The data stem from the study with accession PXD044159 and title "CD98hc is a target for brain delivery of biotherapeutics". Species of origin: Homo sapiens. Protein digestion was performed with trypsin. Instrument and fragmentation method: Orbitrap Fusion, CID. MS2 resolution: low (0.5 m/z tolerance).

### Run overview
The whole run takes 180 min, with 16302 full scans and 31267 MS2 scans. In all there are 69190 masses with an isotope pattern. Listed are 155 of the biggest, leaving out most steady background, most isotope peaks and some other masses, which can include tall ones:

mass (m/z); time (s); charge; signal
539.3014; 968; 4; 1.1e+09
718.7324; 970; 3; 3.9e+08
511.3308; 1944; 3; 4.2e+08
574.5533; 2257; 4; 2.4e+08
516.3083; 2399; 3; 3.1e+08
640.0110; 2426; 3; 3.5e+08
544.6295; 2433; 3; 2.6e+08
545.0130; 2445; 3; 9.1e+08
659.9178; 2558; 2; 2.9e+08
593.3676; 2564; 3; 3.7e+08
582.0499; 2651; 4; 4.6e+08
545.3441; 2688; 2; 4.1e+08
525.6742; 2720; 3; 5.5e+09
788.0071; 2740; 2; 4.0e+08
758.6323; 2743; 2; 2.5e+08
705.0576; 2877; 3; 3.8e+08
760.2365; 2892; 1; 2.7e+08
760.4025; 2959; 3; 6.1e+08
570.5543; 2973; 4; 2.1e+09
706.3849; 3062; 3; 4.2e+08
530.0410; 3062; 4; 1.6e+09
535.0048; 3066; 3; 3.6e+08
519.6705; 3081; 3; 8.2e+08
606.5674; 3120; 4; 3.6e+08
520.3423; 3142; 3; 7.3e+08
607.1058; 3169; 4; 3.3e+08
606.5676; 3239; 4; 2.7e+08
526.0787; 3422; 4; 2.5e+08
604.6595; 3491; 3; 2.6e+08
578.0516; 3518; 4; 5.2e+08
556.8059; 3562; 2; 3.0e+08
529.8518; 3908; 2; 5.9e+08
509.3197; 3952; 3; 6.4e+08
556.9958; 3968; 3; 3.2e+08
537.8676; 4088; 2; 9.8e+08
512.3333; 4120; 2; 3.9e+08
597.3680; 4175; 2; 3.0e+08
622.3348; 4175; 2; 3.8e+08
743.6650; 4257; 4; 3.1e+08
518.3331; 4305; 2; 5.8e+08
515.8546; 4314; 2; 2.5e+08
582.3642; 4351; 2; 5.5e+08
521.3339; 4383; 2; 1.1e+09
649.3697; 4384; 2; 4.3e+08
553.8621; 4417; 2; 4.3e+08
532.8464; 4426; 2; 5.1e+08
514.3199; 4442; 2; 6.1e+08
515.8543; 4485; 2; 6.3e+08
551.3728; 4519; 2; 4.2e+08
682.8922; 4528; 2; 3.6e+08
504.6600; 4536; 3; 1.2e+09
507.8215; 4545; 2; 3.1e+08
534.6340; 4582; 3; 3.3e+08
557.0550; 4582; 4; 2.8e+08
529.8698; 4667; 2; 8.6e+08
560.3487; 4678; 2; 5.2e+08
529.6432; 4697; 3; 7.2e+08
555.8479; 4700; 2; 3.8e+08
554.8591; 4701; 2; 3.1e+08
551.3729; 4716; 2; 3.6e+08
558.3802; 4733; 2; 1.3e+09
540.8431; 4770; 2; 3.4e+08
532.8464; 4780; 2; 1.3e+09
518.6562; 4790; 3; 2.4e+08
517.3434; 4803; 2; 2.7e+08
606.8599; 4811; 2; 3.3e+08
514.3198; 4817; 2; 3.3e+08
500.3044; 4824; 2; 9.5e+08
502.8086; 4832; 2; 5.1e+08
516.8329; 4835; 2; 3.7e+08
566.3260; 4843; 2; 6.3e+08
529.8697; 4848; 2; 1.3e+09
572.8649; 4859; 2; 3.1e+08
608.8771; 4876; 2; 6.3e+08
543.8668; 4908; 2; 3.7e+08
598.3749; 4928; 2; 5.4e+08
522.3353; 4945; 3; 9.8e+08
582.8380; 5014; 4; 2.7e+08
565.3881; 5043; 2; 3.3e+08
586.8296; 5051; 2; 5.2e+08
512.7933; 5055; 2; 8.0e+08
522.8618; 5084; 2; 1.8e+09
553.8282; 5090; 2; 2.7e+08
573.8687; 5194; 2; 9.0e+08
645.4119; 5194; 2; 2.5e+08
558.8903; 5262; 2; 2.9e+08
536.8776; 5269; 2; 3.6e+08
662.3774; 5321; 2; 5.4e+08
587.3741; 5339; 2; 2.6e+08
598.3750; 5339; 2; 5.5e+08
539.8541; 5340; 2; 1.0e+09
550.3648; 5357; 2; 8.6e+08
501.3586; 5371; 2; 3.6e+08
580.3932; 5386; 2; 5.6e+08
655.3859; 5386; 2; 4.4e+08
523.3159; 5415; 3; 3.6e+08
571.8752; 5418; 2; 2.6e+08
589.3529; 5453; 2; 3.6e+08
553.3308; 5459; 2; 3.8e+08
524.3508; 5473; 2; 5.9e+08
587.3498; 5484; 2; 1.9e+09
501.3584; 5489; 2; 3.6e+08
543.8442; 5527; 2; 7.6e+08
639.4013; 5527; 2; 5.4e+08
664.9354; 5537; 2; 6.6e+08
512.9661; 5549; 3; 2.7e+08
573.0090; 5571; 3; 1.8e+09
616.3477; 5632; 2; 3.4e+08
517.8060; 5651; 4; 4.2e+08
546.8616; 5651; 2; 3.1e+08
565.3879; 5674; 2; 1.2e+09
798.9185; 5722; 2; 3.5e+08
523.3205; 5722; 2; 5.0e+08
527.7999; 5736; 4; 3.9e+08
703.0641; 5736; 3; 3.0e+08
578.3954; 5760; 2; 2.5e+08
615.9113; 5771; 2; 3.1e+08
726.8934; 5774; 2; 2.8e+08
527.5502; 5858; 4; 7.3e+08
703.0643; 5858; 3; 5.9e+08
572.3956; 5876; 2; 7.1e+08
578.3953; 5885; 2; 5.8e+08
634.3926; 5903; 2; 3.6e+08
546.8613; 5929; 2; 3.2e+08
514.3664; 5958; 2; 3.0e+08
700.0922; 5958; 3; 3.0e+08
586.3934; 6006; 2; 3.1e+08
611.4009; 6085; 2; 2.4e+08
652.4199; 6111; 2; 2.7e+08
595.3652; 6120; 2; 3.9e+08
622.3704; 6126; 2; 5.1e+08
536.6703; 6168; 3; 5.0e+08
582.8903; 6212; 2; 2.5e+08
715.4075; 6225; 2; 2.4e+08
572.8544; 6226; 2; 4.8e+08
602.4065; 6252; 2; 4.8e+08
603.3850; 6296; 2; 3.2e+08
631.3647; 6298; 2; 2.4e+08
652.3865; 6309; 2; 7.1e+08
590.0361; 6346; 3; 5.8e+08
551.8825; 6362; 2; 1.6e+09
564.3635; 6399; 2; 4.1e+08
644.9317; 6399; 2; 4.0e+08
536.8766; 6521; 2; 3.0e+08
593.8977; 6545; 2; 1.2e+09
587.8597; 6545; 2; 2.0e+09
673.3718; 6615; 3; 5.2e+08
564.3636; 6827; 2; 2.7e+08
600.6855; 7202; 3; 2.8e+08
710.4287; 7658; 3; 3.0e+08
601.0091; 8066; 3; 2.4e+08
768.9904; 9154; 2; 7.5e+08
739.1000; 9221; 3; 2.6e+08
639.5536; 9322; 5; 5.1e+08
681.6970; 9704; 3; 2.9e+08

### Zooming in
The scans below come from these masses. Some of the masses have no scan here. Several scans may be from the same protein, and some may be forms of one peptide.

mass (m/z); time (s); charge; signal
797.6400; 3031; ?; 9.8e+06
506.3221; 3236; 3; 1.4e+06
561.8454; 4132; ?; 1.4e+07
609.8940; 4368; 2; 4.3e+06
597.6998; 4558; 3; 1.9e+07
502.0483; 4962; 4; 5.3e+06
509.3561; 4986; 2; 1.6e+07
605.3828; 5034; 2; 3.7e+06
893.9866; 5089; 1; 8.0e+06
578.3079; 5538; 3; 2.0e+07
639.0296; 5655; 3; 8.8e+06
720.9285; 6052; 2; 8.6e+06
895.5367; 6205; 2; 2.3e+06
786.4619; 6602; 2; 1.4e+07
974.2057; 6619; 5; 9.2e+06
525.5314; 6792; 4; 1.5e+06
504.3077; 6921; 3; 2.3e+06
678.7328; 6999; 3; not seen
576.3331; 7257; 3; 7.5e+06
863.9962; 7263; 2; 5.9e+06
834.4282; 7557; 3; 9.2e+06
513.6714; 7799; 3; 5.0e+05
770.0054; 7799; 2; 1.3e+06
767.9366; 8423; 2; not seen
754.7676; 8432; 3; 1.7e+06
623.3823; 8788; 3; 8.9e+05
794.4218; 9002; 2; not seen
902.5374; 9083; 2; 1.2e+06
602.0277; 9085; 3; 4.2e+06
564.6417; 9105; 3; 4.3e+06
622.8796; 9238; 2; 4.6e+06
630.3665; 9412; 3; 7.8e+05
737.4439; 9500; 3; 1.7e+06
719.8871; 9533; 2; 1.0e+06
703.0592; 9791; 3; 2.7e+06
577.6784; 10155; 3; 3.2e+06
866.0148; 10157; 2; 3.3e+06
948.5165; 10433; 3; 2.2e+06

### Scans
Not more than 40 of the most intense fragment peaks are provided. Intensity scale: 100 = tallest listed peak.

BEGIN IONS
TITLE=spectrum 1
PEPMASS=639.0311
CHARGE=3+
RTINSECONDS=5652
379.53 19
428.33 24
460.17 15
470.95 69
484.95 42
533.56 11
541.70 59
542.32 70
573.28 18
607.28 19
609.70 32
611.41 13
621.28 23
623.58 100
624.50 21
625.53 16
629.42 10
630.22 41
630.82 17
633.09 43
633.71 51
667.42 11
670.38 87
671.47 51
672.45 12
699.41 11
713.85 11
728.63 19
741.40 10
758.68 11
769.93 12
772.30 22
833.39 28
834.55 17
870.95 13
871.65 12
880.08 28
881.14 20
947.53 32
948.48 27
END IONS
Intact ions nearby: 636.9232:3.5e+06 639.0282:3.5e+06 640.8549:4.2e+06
Marked peaks: b5 2+ = 428.33 | y4 = 460.17 | b6 2+ = 484.95 | b7 2+ = 542.32 | y5 = 573.28 | b8 2+ = 623.58 | p-H2O 3+ = 633.09 | y6 = 670.38 | y6 isotope = 671.47 | b10 2+ = 728.63 | b4-NH3 = 741.40 | y7 = 833.39 | y7 isotope = 834.55 | b13 2+ = 870.95 | y8 = 947.53
Putative peptide: [+229.1629]-RVLC[+57.0215]PINYPLSPTR
Certainty: 99%
From: E3 ubiquitin-protein ligase TRIM47 (TRIM47, Q96LD4)

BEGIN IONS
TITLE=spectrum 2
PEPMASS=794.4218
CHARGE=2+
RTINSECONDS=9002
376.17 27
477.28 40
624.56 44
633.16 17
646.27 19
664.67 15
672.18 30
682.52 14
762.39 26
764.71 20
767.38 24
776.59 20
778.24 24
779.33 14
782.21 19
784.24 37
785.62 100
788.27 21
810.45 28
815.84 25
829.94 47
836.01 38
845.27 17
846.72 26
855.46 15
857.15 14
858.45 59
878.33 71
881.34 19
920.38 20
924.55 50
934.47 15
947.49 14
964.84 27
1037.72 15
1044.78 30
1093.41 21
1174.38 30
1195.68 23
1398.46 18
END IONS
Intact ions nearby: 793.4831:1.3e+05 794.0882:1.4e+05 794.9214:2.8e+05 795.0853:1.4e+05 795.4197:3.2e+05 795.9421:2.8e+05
Marked peaks: y1 = 376.17 | y2 = 477.28 | y3 = 624.56 | b7-H2O = 646.27 | y9 2+ = 672.18 | b8 = 778.24 | b8 isotope = 779.33 | p-H2O 2+ = 785.62 | y4 = 810.45 | y5 = 924.55 | b9-NH3 = 947.49 | y6 = 1037.72 | b10-H2O = 1093.41 | y8 = 1195.68
Putative peptide: SSAFGTLNWFTK[+229.1629]
Certainty: 99%
From: Anoctamin-6 (ANO6, Q4KMQ2)

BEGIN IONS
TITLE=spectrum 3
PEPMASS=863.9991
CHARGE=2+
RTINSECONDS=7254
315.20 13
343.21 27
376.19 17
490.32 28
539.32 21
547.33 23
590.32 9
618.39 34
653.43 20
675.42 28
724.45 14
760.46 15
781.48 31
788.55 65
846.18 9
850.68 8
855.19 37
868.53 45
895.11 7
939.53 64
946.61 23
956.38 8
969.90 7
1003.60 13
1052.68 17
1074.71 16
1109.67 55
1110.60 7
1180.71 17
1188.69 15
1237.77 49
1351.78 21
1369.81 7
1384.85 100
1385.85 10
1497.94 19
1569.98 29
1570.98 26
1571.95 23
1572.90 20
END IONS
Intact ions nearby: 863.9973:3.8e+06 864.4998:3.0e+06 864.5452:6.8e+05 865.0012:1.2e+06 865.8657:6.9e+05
Marked peaks: a1 = 315.20 | b1 = 343.21 | y1 = 376.19 | b2 = 490.32 | y2 = 539.32 | b3 = 547.33 | b4 = 618.39 | y3 = 653.43 | b5 = 675.42 | y4 = 724.45 | y5 = 781.48 | b6 = 788.55 | y6-H2O = 850.68 | p-H2O 2+ = 855.19 | y6 = 868.53 | y7 = 939.53 | b8 = 946.61 | b9 = 1003.60 | y8 = 1052.68 | b10 = 1074.71 | y9 = 1109.67 | y9 isotope = 1110.60 | y10 = 1180.71 | b11 = 1188.69 | y11 = 1237.77 | b12 = 1351.78 | y12 = 1384.85 | y12 isotope = 1385.85
Putative peptide: [+229.1629]-IFGAGLASGANYK[+229.1629]
Certainty: 99%
From: Ras-interacting protein 1 (RASIP1, Q5U651)

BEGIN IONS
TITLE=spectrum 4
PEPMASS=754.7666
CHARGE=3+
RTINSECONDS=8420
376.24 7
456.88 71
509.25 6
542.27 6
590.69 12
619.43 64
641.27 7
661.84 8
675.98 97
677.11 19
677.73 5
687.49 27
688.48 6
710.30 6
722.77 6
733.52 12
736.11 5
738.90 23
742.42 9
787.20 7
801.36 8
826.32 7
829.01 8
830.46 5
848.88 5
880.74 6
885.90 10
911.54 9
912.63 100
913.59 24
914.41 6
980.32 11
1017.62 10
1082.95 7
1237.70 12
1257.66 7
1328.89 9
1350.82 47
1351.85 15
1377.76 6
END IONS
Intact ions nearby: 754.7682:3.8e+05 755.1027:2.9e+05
Marked peaks: y1 = 376.24 | y6 2+ = 456.88 | b8 2+ or y3 = 590.69 | b9 2+ = 619.43 | b10 2+ = 675.98 | y4 = 687.49 | y4 isotope = 688.48 | y6 = 912.63 | y6 isotope = 913.59 | b7 = 1017.62 | b9 = 1237.70 | b10 = 1350.82 | b10 isotope = 1351.85
Putative peptide: [+229.1629]-QILTC[+57.0215]TAYGIPQPTIK[+229.1629]
Certainty: 90%
From: Vascular endothelial growth factor receptor 1 (FLT1, P17948)

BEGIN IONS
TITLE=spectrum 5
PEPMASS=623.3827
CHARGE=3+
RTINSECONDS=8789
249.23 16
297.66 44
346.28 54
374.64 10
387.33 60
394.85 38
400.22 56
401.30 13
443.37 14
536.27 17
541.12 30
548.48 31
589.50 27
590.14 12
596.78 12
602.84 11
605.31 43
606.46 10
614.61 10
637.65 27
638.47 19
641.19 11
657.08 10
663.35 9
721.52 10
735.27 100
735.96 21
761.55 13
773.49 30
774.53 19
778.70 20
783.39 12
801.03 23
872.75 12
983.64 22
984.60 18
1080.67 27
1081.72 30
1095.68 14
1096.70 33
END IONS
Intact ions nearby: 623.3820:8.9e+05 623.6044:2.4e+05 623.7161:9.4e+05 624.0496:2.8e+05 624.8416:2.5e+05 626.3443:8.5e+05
Marked peaks: b5 2+ = 346.28 | y7 2+ = 387.33 | b6 2+ = 394.85 | b2 = 400.22 | b2 isotope = 401.30 | y10 2+ = 541.12 | b9 2+ = 548.48 | y11 2+ = 589.50 | b10 2+ = 596.78 | y14 2+ = 735.27 | y7 = 773.49 | y7 isotope = 774.53 | y9 = 983.64 | y10 = 1080.67 | b9 = 1095.68
Putative peptide: [+229.1629]-GLPPPPPPLPPPLPPR
Certainty: 90%
From: Probable E3 ubiquitin-protein ligase DTX3 (DTX3, Q8N9I9)

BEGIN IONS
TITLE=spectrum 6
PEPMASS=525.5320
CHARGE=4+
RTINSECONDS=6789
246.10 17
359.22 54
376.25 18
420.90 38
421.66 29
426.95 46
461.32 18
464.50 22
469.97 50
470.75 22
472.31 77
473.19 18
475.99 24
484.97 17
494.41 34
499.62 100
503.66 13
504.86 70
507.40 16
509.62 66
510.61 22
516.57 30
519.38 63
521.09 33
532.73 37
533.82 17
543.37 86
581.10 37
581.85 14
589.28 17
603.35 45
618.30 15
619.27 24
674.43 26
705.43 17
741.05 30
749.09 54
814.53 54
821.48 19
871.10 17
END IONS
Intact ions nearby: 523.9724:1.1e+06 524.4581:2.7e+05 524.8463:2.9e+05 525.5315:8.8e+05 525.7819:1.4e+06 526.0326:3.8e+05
Marked peaks: y2 = 246.10 | y3 = 359.22 | b9 3+ = 426.95 | b6 2+ = 464.50 | y4 = 472.31 | y4 isotope = 473.19 | b11 3+ = 499.62 | a3 = 519.38 | p-H2O 4+ = 521.09 | b7 2+ = 532.73 | b12 3+ = 543.37 | b8 2+ = 589.28 | y5 = 603.35 | y6 = 674.43 | b11 2+ = 749.09 | b12 2+ = 814.53 | y7 = 821.48 | b13 2+ = 871.10
Putative peptide: [+229.1629]-GM[+15.9949]LHQDHITFAMLLAR
Certainty: 98%
From: Cytoplasmic dynein 1 heavy chain 1 (DYNC1H1, Q14204)

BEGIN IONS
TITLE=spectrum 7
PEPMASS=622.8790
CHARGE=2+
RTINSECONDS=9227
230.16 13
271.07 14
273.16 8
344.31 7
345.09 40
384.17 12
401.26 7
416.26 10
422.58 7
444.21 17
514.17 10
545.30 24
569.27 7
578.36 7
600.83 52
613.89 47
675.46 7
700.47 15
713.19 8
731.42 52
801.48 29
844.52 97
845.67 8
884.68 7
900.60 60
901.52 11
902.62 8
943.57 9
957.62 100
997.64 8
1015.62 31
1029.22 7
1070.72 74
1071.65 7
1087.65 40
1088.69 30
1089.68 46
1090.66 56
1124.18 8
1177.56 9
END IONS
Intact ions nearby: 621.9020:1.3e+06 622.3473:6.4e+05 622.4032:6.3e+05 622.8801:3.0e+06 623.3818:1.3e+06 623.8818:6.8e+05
Marked peaks: b1 = 345.09 | y3 = 401.26 | a2 = 416.26 | b2 = 444.21 | b3 = 545.30 | p-H2O 2+ = 613.89 | y5 = 700.47 | b4 = 731.42 | y6 = 801.48 | b5 = 844.52 | b5 isotope = 845.67 | y7 = 900.60 | y7 isotope = 901.52 | b6 = 957.62 | b7 = 1070.72 | b7 isotope = 1071.65
Putative peptide: [+229.1629]-DVTWILLR
Certainty: 99%
From: Vascular endothelial growth factor receptor 1 (FLT1, P17948)

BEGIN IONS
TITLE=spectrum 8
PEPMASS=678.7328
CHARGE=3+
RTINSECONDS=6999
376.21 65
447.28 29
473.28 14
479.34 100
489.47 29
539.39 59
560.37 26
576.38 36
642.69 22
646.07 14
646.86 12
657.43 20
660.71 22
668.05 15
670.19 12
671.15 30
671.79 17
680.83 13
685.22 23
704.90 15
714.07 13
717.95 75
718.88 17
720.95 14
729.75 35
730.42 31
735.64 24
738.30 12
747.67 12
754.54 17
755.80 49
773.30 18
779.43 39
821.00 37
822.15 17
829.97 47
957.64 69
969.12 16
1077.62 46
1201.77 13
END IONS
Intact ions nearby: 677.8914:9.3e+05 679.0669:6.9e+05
Marked peaks: y1 = 376.21 | y7 2+ = 479.34 | y2 = 489.47 | b12 2+ = 539.39 | y3 = 576.38 | y4-H2O = 657.43 | b15 2+ = 680.83 | b16-H2O 2+ = 720.95 | b16 2+ = 729.75 | y13 2+ = 735.64 | b17 2+ = 773.30 | b18-H2O 2+ = 821.00 | b18 2+ = 829.97 | y7 = 957.64 | b12 = 1077.62
Putative peptide: HSVLGAAVSVGVPQGVSLK[+229.1629]
Certainty: 90%
From: DnaJ homolog subfamily C member 11 (DNAJC11, Q9NVH1)

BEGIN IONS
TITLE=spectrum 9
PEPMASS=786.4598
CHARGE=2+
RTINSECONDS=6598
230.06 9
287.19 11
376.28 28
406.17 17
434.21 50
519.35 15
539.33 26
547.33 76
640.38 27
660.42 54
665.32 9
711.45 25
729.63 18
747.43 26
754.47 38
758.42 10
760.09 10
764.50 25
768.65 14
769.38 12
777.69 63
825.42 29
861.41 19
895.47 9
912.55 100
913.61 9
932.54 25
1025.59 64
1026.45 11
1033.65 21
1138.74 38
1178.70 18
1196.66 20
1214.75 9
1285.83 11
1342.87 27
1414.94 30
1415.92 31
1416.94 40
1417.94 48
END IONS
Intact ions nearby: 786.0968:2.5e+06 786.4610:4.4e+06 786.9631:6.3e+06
Marked peaks: b1 = 287.19 | y1 = 376.28 | a2 = 406.17 | b2 = 434.21 | a3 = 519.35 | y2 = 539.33 | b3 = 547.33 | y3 = 640.38 | b4 = 660.42 | y4 = 711.45 | b5 = 747.43 | p-H2O 2+ = 777.69 | y5 = 825.42 | b6 = 861.41 | y6-NH3 = 895.47 | y6 = 912.55 | y6 isotope = 913.61 | b7 = 932.54 | y7 = 1025.59 | y7 isotope = 1026.45 | b8 = 1033.65 | y8 = 1138.74 | b9-H2O = 1178.70 | b9 = 1196.66 | y9 = 1285.83
Putative peptide: [+229.1629]-GFIISNATYK[+229.1629]
Certainty: 99%
From: Vascular endothelial growth factor receptor 1 (FLT1, P17948)

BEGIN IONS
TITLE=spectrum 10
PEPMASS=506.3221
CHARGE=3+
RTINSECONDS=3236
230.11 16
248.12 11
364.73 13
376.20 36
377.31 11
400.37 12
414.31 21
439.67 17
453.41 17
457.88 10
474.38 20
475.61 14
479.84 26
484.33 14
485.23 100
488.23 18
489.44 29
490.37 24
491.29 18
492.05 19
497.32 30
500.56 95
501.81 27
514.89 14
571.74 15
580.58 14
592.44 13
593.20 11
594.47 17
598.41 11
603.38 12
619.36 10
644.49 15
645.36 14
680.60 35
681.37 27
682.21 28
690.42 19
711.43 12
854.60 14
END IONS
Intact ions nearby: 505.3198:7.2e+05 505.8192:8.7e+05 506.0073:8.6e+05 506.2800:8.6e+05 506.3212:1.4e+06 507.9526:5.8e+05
Marked peaks: b4 2+ = 364.73 | y1 = 376.20 | y1 isotope = 377.31 | b5 2+ = 414.31 | b6 2+ = 457.88 | y2 = 489.44 | p-H2O 3+ = 500.56 | b7 2+ = 514.89 | b3-NH3 = 598.41 | y3 = 603.38 | y4 = 690.42
Putative peptide: [+229.1629]-RTQLVSNLK[+229.1629]
Certainty: 99%
From: Aspartate aminotransferase, mitochondrial (GOT2, P00505)

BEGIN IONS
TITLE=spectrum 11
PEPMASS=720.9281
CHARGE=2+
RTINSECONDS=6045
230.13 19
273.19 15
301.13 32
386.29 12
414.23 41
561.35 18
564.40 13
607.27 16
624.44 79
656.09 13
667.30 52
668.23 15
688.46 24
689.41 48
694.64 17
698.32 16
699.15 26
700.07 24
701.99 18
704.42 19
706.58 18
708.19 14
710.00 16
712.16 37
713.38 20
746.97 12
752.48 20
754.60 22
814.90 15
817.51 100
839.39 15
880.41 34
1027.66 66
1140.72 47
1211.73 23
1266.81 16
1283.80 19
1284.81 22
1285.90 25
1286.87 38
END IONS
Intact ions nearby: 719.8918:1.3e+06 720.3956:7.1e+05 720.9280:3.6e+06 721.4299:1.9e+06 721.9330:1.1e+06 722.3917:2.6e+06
Marked peaks: a1 = 273.19 | b1 = 301.13 | a2 = 386.29 | b2 = 414.23 | b3 = 561.35 | y6 = 624.44 | b4 = 689.41 | p-H2O 2+ = 712.16 | y7 = 752.48 | b5 = 817.51 | y8 = 880.41 | y9 = 1027.66 | y10 = 1140.72 | b10 = 1266.81
Putative peptide: [+229.1629]-AIFQQPPVGVR
Certainty: 99%
From: ATP-dependent RNA helicase DHX30 (DHX30, Q7L2E3)

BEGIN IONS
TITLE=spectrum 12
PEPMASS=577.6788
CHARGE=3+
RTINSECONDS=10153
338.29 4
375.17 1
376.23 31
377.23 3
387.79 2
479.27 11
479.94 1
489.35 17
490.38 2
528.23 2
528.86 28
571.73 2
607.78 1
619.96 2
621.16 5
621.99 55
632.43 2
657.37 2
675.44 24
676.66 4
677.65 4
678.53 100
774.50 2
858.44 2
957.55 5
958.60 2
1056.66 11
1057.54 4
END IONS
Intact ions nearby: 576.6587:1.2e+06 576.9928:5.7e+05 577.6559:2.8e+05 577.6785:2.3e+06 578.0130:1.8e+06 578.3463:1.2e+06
Marked peaks: y3 2+ = 338.29 | y1 = 376.23 | y1 isotope = 377.23 | b7 2+ = 479.27 | y2 = 489.35 | y2 isotope = 490.38 | b8 2+ = 528.86 | b9 2+ = 621.99 | b4 = 632.43 | y3 = 675.44 | b10 2+ = 678.53 | y4 = 774.50 | b6 = 858.44 | b7 = 957.55 | b7 isotope = 958.60 | b8 = 1056.66 | b8 isotope = 1057.54
Putative peptide: [+229.1629]-AFPSPEVVWLK[+229.1629]
Certainty: 99%
From: Vascular endothelial growth factor receptor 1 (FLT1, P17948)

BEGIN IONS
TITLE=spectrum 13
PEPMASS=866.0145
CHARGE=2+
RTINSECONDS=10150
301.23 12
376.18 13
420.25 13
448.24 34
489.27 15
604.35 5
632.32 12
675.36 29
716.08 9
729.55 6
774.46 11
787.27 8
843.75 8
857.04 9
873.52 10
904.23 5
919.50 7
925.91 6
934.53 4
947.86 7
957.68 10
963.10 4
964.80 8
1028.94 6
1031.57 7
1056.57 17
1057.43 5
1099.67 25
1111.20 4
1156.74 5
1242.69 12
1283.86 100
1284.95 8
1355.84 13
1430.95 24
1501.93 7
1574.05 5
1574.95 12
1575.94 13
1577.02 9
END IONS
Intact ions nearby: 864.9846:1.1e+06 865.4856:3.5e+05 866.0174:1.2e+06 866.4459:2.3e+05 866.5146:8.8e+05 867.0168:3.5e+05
The same neutral mass as scan 12, in a different charge state and at about the same time. The peaks in common include scan 12's b4, b7, b8, y1, y2, y3 and y4.
Marked peaks: b1 = 301.23 | y1 = 376.18 | a2 = 420.25 | b2 = 448.24 | y2 = 489.27 | a4 = 604.35 | b4 = 632.32 | y3 = 675.36 | y10 2+ = 716.08 | b5 = 729.55 | y4 = 774.46 | p-H2O 2+ = 857.04 | y5 = 873.52 | b7 = 957.68 | b8 = 1056.57 | b8 isotope = 1057.43 | y7 = 1099.67 | b9 = 1242.69 | y9 = 1283.86 | y9 isotope = 1284.95 | b10 = 1355.84 | y10 = 1430.95
Putative peptide: [+229.1629]-AFPSPEVVWLK[+229.1629]
Certainty: 99%
From: Vascular endothelial growth factor receptor 1 (FLT1, P17948)

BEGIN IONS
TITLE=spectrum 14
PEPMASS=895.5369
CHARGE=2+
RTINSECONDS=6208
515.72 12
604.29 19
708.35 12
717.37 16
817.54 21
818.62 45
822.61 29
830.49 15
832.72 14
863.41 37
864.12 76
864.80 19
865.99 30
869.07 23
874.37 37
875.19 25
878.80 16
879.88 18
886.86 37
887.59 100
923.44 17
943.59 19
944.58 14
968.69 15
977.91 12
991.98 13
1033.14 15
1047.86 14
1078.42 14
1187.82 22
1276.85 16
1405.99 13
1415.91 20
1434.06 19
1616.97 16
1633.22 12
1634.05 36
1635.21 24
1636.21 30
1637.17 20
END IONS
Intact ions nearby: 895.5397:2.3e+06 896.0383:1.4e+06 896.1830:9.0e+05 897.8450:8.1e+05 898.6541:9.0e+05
Marked peaks: y3 = 604.29 | y4 = 717.37 | y5 = 830.49 | p-H2O 2+ = 886.86 | y6 = 943.59 | y6 isotope = 944.58
Putative peptide: [+229.1629]-REGFQLLLNNK[+229.1629]
Certainty: 90%
From: Regulator of microtubule dynamics protein 3 (RMDN3, Q96TC7)

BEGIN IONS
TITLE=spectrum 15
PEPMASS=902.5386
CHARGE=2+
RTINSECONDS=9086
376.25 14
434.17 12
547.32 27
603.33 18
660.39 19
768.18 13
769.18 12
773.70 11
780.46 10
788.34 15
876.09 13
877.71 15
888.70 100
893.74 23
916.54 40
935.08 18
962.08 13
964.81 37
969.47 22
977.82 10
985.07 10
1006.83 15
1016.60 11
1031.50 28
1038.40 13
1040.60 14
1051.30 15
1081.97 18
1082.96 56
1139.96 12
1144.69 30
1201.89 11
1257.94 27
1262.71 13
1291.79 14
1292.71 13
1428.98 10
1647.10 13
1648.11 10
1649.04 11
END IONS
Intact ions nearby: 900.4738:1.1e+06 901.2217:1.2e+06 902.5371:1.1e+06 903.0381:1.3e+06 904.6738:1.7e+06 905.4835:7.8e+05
Marked peaks: y1 = 376.25 | b2 = 434.17 | b3 = 547.32 | y3 = 603.33 | b4 = 660.39 | y5 = 788.34 | b6 = 888.70 | p-H2O 2+ = 893.74 | y6 = 916.54 | b7 = 1016.60 | y7 = 1031.50 | y8 = 1144.69
Putative peptide: [+229.1629]-FGILLDQGQLNK[+229.1629]
Certainty: 99%
From: Clathrin heavy chain 1 (CLTC, Q00610) (or a close relative)

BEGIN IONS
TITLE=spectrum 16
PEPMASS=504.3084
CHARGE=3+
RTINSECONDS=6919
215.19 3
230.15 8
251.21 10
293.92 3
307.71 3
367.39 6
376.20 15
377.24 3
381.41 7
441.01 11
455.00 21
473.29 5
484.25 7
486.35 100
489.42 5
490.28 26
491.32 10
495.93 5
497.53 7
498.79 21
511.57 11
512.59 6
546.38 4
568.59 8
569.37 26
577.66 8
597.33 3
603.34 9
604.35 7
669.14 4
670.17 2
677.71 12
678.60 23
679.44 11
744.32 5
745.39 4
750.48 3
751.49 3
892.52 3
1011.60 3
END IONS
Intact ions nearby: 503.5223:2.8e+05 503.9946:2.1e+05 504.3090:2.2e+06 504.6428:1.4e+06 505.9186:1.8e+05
Marked peaks: b2 2+ = 251.21 | b3 2+ = 307.71 | y1 = 376.20 | y1 isotope = 377.24 | b4 2+ = 381.41 | b5 2+ = 455.00 | b2-NH3 = 484.25 | y2 = 490.28 | y2 isotope = 491.32 | b6 2+ = 511.57 | b7 2+ = 568.59 | b3-NH3 = 597.33 | y3 = 603.34 | y4 = 750.48
Putative peptide: [+229.1629]-RDLFFLNK[+229.1629]
Certainty: 99%
From: Vascular endothelial growth factor receptor 1 (FLT1, P17948)

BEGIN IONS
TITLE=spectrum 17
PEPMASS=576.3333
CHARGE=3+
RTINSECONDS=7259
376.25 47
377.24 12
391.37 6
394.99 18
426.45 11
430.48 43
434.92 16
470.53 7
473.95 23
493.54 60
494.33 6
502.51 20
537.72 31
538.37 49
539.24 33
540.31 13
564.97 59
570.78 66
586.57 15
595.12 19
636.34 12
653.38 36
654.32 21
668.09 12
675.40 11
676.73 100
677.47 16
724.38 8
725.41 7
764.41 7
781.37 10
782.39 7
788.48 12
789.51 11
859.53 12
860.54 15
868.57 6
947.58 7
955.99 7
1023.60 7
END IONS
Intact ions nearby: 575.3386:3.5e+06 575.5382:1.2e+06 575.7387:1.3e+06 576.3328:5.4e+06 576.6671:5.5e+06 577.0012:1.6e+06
Same neutral mass as scan 3, in a different charge state and at about the same time. The peaks in common include that scan's b5, b6, y1, y3, y4, y5 and y6.
Marked peaks: y1 = 376.25 | y1 isotope = 377.24 | y5 2+ = 391.37 | b6 2+ = 394.99 | b7 2+ = 430.48 | y6 2+ = 434.92 | y7 2+ = 470.53 | b8 2+ = 473.95 | b9-H2O 2+ = 493.54 | b9 2+ = 502.51 | b10 2+ = 537.72 | b11 2+ = 595.12 | y3-NH3 = 636.34 | y3 = 653.38 | b5 = 675.40 | b12 2+ = 676.73 | y4 = 724.38 | y5-NH3 = 764.41 | y5 = 781.37 | b6 = 788.48 | b7 = 859.53 | y6 = 868.57
Putative peptide: [+229.1629]-IFGAGLASGANYK[+229.1629]
Certainty: 99%
From: Ras-interacting protein 1 (RASIP1, Q5U651)

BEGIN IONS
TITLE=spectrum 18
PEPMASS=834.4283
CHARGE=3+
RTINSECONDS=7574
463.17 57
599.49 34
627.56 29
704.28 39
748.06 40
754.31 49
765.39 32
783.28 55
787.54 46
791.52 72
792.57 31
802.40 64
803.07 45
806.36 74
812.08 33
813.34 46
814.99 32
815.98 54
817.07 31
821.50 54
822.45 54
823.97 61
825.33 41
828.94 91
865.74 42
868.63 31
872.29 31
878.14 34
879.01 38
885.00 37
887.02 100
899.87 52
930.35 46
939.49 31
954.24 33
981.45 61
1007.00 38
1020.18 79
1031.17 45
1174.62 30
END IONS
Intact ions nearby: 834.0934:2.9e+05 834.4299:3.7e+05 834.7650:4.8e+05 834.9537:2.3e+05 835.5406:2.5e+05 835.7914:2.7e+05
Marked peaks: no assignments
Putative peptide: no peptide assigned

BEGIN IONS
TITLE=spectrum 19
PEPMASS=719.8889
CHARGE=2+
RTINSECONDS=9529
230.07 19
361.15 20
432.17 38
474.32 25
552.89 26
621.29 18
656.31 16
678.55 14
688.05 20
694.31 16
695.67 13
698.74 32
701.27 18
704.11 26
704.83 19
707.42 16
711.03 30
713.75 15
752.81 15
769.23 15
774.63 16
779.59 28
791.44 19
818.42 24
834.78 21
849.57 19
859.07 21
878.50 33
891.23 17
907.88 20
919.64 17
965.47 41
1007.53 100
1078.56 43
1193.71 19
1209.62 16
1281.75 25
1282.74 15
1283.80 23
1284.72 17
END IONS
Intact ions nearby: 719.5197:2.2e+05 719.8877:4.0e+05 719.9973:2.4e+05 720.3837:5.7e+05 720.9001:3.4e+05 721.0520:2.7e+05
Marked peaks: b1 = 361.15 | y3 = 432.17 | b2 = 474.32 | b3 = 621.29 | p-H2O 2+ = 711.03 | y7 = 818.42 | b6 = 878.50 | y8 = 965.47 | b7 = 1007.53 | y9 = 1078.56 | b8 = 1193.71
Putative peptide: [+229.1629]-MLFSAVEWAR
Certainty: 99%
From: COUP transcription factor 2 (NR2F2, P24468)

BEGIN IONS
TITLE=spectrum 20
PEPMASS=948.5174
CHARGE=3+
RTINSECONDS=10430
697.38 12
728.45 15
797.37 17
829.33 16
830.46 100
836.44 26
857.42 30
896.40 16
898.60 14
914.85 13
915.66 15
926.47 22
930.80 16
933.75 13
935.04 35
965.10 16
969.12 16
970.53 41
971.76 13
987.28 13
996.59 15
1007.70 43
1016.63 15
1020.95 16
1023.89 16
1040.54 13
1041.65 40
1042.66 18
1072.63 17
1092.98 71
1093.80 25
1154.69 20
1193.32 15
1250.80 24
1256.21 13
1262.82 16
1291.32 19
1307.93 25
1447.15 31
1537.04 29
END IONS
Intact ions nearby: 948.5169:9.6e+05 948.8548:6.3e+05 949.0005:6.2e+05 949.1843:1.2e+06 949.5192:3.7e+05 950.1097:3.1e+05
Marked peaks: y6 = 697.38 | y15 2+ = 797.37 | b8 = 830.46 | y7 = 857.42 | y8 = 970.53 | y19 2+ = 1007.70 | b10 = 1040.54 | y9 = 1041.65 | y9 isotope = 1042.66 | y10 = 1154.69 | b12 = 1250.80 | b24 2+ = 1256.21 | b13 = 1307.93 | y14 = 1537.04
Putative peptide: [+229.1629]-AAAAGSGDLPPLGPATLLALC[+57.0215]VQHSAR
Certainty: 90%
From: Ras-interacting protein 1 (RASIP1, Q5U651)

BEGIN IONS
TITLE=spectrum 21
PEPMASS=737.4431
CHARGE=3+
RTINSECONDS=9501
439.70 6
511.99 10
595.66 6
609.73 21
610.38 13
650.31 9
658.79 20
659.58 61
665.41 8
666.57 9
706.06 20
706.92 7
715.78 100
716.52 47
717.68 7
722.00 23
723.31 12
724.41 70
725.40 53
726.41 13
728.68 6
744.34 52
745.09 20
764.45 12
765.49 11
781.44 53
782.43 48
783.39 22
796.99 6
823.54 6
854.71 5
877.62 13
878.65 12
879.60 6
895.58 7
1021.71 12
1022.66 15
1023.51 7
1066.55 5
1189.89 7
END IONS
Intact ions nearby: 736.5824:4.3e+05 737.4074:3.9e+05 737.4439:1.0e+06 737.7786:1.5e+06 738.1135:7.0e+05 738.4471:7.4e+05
Marked peaks: y12 2+ = 595.66 | b11 2+ = 609.73 | y6-NH3 = 610.38 | b5 = 665.41 | b13 2+ = 715.78 | y7 = 724.41 | b14 2+ = 744.34 | b6 or y8-NH3 = 764.45 | y8 = 781.44 | b7 = 877.62 | b9 = 1021.71
Putative peptide: [+229.1629]-APAPVVLGSPVVLGPPVGQAR
Certainty: 90%
From: Zinc finger protein 574 (ZNF574, Q6ZN55)

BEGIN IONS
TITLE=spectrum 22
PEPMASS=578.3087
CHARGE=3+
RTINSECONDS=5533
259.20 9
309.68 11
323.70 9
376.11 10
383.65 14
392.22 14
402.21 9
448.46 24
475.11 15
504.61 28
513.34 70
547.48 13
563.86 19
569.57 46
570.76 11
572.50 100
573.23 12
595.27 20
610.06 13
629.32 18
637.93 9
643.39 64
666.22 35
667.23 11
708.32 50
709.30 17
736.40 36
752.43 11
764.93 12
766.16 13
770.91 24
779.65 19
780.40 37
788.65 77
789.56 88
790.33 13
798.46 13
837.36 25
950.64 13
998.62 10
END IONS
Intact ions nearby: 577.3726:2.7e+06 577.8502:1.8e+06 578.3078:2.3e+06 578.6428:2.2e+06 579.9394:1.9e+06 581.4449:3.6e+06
Marked peaks: b2 2+ = 259.20 | b3 2+ = 323.70 | b4 2+ = 392.22 | b6 2+ = 513.34 | b7 2+ = 569.57 | p-H2O 3+ = 572.50 | y4 = 595.27 | b3-NH3 = 629.32 | b8 2+ = 643.39 | y5 = 708.32 | y5 isotope = 709.30 | b9 2+ = 736.40 | b10-H2O 2+ = 770.91 | b10 2+ = 780.40 | y6 = 837.36 | y7 = 950.64
Putative peptide: [+229.1629]-MREHLELFWSR
Certainty: 99%
From: Clathrin heavy chain 1 (CLTC, Q00610)

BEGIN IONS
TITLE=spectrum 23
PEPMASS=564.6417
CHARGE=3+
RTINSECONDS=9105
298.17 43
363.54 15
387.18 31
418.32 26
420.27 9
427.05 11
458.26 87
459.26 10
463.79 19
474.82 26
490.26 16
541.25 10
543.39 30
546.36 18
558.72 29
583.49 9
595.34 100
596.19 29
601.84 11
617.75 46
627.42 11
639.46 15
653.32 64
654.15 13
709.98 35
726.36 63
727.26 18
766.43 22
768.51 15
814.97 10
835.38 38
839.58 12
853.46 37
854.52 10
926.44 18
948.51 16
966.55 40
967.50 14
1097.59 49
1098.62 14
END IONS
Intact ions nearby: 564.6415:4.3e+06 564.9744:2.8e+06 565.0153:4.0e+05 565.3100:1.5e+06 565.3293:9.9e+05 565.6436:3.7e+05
Marked peaks: y5 2+ = 298.17 | y6 2+ = 363.54 | y3 = 387.18 | y7 2+ = 420.27 | y4 = 458.26 | y4 isotope = 459.26 | y8 2+ = 463.79 | b6-H2O 2+ = 474.82 | b2 = 490.26 | p-H2O 3+ = 558.72 | y5 = 595.34 | y5 isotope = 596.19 | y10 2+ = 601.84 | b8 2+ = 617.75 | b3 or b9 2+ = 653.32 | b10 2+ = 709.98 | y6 = 726.36 | y6 isotope = 727.26 | b4 = 766.43 | b5-H2O = 835.38 | y7 = 839.58 | b5 = 853.46 | b5 isotope = 854.52 | y8 = 926.44 | b6-H2O = 948.51 | b6 = 966.55 | b6 isotope = 967.50 | b7 = 1097.59 | b7 isotope = 1098.62
Putative peptide: [+229.1629]-MEYLSLMHAIVR
Certainty: 99%
From: NCK-interacting protein with SH3 domain (NCKIPSD, Q9NZQ3)

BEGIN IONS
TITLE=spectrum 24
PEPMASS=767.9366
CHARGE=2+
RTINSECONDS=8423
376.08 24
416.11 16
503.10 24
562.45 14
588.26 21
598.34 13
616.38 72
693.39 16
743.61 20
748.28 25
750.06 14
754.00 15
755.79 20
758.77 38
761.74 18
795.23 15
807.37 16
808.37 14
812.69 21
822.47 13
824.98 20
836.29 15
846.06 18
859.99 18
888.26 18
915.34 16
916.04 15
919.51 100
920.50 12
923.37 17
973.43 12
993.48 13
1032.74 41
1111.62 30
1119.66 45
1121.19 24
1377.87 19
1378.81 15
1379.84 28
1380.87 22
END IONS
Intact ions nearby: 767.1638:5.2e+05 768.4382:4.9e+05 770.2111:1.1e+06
Marked peaks: y1 = 376.08 | b1 = 416.11 | b2 = 503.10 | y3 = 562.45 | a3 = 588.26 | b3-H2O = 598.34 | b3 = 616.38 | y4 = 693.39 | p-H2O 2+ = 758.77 | y5 = 822.47 | y6 = 919.51 | y6 isotope = 920.50 | b6 = 973.43 | y7 = 1032.74 | y8 = 1119.66
Putative peptide: [+229.1629]-WSLPEMVSK[+229.1629]
Certainty: 99%
From: Vascular endothelial growth factor receptor 1 (FLT1, P17948)

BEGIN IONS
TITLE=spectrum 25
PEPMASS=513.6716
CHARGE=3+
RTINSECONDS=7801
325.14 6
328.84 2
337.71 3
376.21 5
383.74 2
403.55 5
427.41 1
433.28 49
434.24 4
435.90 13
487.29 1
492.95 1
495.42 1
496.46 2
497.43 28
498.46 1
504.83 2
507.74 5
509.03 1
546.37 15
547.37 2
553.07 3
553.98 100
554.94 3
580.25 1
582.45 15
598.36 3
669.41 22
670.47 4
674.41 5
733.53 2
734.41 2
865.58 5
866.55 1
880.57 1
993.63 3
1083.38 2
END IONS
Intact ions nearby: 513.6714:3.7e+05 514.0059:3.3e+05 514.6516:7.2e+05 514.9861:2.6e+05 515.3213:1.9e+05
Marked peaks: y4 2+ = 337.71 | y1 = 376.21 | b6 2+ = 383.74 | y2 = 433.28 | y2 isotope = 434.24 | y6 2+ = 435.90 | b8 2+ = 497.43 | p-H2O 3+ = 507.74 | y3 = 546.37 | y3 isotope = 547.37 | b9 2+ = 553.98 | b10 2+ = 582.45 | b4 = 598.36 | b5 = 669.41 | b5 isotope = 670.47 | y4 = 674.41 | b7 = 865.58 | b7 isotope = 866.55 | b8 = 993.63
Putative peptide: [+229.1629]-GVVLAPVQLGK[+229.1629]
Certainty: 99%
From: Cytoplasmic dynein 1 heavy chain 1 (DYNC1H1, Q14204)

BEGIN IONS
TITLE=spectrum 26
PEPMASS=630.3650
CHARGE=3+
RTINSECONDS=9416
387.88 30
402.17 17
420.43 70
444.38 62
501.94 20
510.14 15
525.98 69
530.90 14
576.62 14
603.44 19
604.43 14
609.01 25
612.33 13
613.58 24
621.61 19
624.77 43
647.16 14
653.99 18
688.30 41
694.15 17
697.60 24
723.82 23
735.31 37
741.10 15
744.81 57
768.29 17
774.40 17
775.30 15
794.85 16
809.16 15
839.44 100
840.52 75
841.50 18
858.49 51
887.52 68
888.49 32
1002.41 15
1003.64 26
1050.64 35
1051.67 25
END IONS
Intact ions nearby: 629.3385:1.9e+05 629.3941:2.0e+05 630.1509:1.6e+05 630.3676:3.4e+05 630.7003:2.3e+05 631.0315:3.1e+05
Marked peaks: y3 = 402.17 | y7 2+ = 420.43 | b7 2+ = 444.38 | y8 2+ = 501.94 | b8 2+ = 525.98 | p-H2O 3+ = 624.77 | b11 2+ = 688.30 | b12 2+ = 744.81 | b6 = 774.40 | y7 = 839.44 | b14 2+ = 858.49 | b7 = 887.52 | b7 isotope = 888.49 | y8 = 1002.41 | b8 = 1050.64 | b8 isotope = 1051.67
Putative peptide: [+229.1629]-GVLM[+15.9949]AGLYPNLIQVR
Certainty: 90%
From: ATP-dependent RNA helicase DHX30 (DHX30, Q7L2E3)

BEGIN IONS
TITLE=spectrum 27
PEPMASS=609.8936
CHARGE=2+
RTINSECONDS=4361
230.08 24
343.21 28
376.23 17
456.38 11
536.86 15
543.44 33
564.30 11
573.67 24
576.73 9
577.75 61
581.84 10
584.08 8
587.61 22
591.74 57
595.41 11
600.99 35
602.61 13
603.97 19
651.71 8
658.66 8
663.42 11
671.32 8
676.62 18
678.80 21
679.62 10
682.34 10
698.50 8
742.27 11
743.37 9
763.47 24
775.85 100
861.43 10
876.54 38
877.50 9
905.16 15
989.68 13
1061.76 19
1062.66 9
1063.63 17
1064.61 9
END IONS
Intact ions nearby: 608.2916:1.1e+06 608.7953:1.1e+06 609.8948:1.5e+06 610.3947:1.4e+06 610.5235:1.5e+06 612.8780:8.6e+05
Marked peaks: b1 = 343.21 | y1 = 376.23 | b2 = 456.38 | b3 = 543.44 | p-H2O 2+ = 600.99 | b5 = 671.32 | y5 = 676.62 | y6 = 763.47 | y7 = 876.54 | y7 isotope = 877.50
Putative peptide: [+229.1629]-LLSAGATK[+229.1629]
Certainty: 85%
Also possible: none of these (confidence 15%)
From: Ribose-phosphate pyrophosphokinase 2 (PRPS2, P11908)

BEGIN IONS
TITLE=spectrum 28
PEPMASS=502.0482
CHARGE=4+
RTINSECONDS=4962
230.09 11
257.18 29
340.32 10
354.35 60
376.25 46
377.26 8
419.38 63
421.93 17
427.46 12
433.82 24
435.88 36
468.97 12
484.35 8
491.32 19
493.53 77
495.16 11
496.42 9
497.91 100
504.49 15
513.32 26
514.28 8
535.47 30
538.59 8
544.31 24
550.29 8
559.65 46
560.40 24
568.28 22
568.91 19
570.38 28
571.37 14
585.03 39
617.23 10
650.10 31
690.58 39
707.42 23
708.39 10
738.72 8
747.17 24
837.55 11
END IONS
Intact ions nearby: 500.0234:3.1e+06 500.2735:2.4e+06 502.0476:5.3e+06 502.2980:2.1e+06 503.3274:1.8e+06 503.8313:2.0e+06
Marked peaks: y2 2+ = 257.18 | b4 2+ = 354.35 | y1 = 376.25 | y1 isotope = 377.26 | y5 2+ = 419.38 | y9 3+ = 433.82 | b5 2+ = 435.88 | y6 2+ = 468.97 | p-H2O 4+ = 497.91 | y7 2+ = 504.49 | y2 = 513.32 | y2 isotope = 514.28 | b7 2+ = 535.47 | b12 3+ = 544.31 | y8 2+ = 568.28 | b3 = 570.38 | b3 isotope = 571.37 | b8 2+ = 585.03 | y9 2+ = 650.10 | b10 2+ = 690.58 | b4 = 707.42 | b4 isotope = 708.39 | b11 2+ = 747.17 | y5 = 837.55
Putative peptide: [+229.1629]-LLNHYQAVPNLHK[+229.1629]
Certainty: 99%
From: Exostosin-like 2 (EXTL2, Q9UBQ6)

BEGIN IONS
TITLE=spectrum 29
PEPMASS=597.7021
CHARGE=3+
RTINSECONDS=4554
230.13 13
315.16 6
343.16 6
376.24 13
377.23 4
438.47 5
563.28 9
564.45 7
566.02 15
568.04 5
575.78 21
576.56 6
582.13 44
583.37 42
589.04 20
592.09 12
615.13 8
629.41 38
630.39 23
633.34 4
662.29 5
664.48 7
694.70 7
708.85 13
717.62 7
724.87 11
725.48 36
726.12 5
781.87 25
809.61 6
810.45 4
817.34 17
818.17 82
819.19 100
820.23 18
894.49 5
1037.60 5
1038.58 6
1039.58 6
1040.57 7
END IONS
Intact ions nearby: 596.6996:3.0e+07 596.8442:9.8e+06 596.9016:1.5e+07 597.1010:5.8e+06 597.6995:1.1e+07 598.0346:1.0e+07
Marked peaks: b1 = 343.16 | y1 = 376.24 | y1 isotope = 377.23 | b6-H2O 2+ = 438.47 | b3 = 563.28 | b8 2+ = 582.13 | p-H2O 3+ = 592.09 | y9 2+ = 615.13 | y4 = 629.41 | b4 = 664.48 | b11 2+ = 708.85 | y11 2+ = 724.87
Putative peptide: [+229.1629]-LGYTQTLRPGVK[+229.1629]
Certainty: 99%
From: Non-selective voltage-gated ion channel VDAC3 (VDAC3, Q9Y277)

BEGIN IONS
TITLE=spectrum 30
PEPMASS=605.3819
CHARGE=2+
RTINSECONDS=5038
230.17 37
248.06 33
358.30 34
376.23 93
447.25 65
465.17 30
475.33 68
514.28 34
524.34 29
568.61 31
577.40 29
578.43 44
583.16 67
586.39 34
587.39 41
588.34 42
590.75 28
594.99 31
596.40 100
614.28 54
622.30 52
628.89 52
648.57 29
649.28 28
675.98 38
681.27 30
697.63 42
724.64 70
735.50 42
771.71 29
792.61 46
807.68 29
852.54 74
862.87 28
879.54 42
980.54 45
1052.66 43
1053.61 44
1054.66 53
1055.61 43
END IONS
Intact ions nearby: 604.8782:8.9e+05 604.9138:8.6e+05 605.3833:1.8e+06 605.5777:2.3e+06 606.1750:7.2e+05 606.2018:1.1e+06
Marked peaks: y1-H2O = 358.30 | y1 = 376.23 | a3 = 447.25 | y2 = 475.33 | b4 = 588.34 | p-H2O 2+ = 596.40 | y3 = 622.30 | y4 = 735.50 | y5 = 792.61 | y6 = 879.54
Putative peptide: [+229.1629]-TSGIFVK[+229.1629]
Certainty: 99%
From: Exostosin-like 2 (EXTL2, Q9UBQ6)

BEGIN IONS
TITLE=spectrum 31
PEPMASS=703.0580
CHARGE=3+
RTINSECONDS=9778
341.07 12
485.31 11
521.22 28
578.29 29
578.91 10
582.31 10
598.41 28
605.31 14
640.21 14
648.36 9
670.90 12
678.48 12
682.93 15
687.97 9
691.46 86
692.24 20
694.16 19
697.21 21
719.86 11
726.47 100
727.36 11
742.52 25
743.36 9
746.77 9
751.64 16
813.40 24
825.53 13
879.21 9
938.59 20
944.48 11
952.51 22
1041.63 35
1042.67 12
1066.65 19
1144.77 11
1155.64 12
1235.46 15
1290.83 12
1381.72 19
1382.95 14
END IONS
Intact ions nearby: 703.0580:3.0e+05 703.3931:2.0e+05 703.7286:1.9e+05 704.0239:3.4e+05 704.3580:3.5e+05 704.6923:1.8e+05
Marked peaks: b3 = 485.31 | y9 2+ = 521.22 | y10 2+ = 578.29 | b9 2+ = 582.31 | b4 = 598.41 | y5 = 605.31 | y12 2+ = 691.46 | p-H2O 3+ = 697.21 | b5 = 726.47 | b5 isotope = 727.36 | y6 = 742.52 | y6 isotope = 743.36 | y7 = 813.40 | b13 2+ = 825.53 | b15 2+ = 938.59 | y8 = 944.48 | b7 = 952.51 | y9 = 1041.63 | y9 isotope = 1042.67 | b8 = 1066.65 | y10 = 1155.64 | y12 = 1381.72
Putative peptide: [+229.1629]-AIALQPENPMAHFLLGR
Certainty: 99%
From: Regulator of microtubule dynamics protein 3 (RMDN3, Q96TC7)

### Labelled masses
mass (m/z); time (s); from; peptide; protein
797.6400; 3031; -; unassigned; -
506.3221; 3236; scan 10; [+229.1629]-RTQLVSNLK[+229.1629]; GOT2
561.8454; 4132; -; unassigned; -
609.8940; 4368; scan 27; [+229.1629]-LLSAGATK[+229.1629]; PRPS2
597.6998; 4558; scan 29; [+229.1629]-LGYTQTLRPGVK[+229.1629]; VDAC3
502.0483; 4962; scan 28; [+229.1629]-LLNHYQAVPNLHK[+229.1629]; EXTL2
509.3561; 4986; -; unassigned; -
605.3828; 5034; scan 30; [+229.1629]-TSGIFVK[+229.1629]; EXTL2
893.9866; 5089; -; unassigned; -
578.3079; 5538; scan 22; [+229.1629]-MREHLELFWSR; CLTC
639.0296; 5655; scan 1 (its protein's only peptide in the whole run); [+229.1629]-RVLC[+57.0215]PINYPLSPTR; TRIM47 (rests on one peptide)
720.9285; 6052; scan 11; [+229.1629]-AIFQQPPVGVR; DHX30
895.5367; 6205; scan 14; [+229.1629]-REGFQLLLNNK[+229.1629]; RMDN3
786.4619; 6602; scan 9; [+229.1629]-GFIISNATYK[+229.1629]; FLT1
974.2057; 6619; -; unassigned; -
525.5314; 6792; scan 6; [+229.1629]-GM[+15.9949]LHQDHITFAMLLAR; DYNC1H1
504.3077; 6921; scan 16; [+229.1629]-RDLFFLNK[+229.1629]; FLT1
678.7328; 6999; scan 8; HSVLGAAVSVGVPQGVSLK[+229.1629]; DNAJC11
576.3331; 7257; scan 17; [+229.1629]-IFGAGLASGANYK[+229.1629]; RASIP1
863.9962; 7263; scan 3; [+229.1629]-IFGAGLASGANYK[+229.1629]; RASIP1
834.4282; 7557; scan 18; unassigned; -
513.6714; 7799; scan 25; [+229.1629]-GVVLAPVQLGK[+229.1629]; DYNC1H1
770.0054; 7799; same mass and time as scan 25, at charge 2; [+229.1629]-GVVLAPVQLGK[+229.1629]; DYNC1H1
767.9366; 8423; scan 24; [+229.1629]-WSLPEMVSK[+229.1629]; FLT1
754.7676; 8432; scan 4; [+229.1629]-QILTC[+57.0215]TAYGIPQPTIK[+229.1629]; FLT1
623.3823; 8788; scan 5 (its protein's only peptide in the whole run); [+229.1629]-GLPPPPPPLPPPLPPR; DTX3 (rests on one peptide)
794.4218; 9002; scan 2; SSAFGTLNWFTK[+229.1629]; ANO6
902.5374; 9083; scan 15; [+229.1629]-FGILLDQGQLNK[+229.1629]; CLTC (or a close relative)
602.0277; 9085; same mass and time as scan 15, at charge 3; [+229.1629]-FGILLDQGQLNK[+229.1629]; CLTC (or a close relative)
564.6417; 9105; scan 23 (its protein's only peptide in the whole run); [+229.1629]-MEYLSLMHAIVR; NCKIPSD (rests on one peptide)
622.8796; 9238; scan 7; [+229.1629]-DVTWILLR; FLT1
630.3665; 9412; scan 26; [+229.1629]-GVLM[+15.9949]AGLYPNLIQVR; DHX30
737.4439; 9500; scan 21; [+229.1629]-APAPVVLGSPVVLGPPVGQAR; ZNF574
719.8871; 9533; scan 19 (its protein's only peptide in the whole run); [+229.1629]-MLFSAVEWAR; NR2F2 (rests on one peptide)
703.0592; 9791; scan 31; [+229.1629]-AIALQPENPMAHFLLGR; RMDN3
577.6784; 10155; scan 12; [+229.1629]-AFPSPEVVWLK[+229.1629]; FLT1
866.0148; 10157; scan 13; [+229.1629]-AFPSPEVVWLK[+229.1629]; FLT1
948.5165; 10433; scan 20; [+229.1629]-AAAAGSGDLPPLGPATLLALC[+57.0215]VQHSAR; RASIP1

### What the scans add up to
- Scans 3, 17 and 20: 2 peptides of Ras-interacting protein 1 (RASIP1, Q5U651). These scans cover residues 150-162 and 562-588 of its 963 residues.
- Scans 4, 7, 9, 12, 13, 16 and 24: 6 peptides of Vascular endothelial growth factor receptor 1 (FLT1, P17948). These scans cover residues 61-69, 191-200, 361-371, 450-465, 586-593 and 925-932 of its 1338 residues.
- Scans 6 and 25: 2 peptides of Cytoplasmic dynein 1 heavy chain 1 (DYNC1H1, Q14204). These scans cover residues 2647-2657 and 3874-3889 of its 4646 residues.
- Scans 11 and 26: 2 peptides of ATP-dependent RNA helicase DHX30 (DHX30, Q7L2E3). These scans cover residues 715-725 and 1017-1031 of its 1194 residues.
- Scans 14 and 31: 2 peptides of Regulator of microtubule dynamics protein 3 (RMDN3, Q96TC7). These scans cover residues 257-267 and 355-371 of its 470 residues.
- Scans 15 and 22: 2 peptides of Clathrin heavy chain 1 (CLTC, Q00610). These scans cover residues 418-429 and 1332-1342 of its 1675 residues. 1 of the peptides could also come from a close relative.
- Scans 28 and 30: 2 peptides of Exostosin-like 2 (EXTL2, Q9UBQ6). These scans cover residues 82-94 and 259-265 of its 330 residues.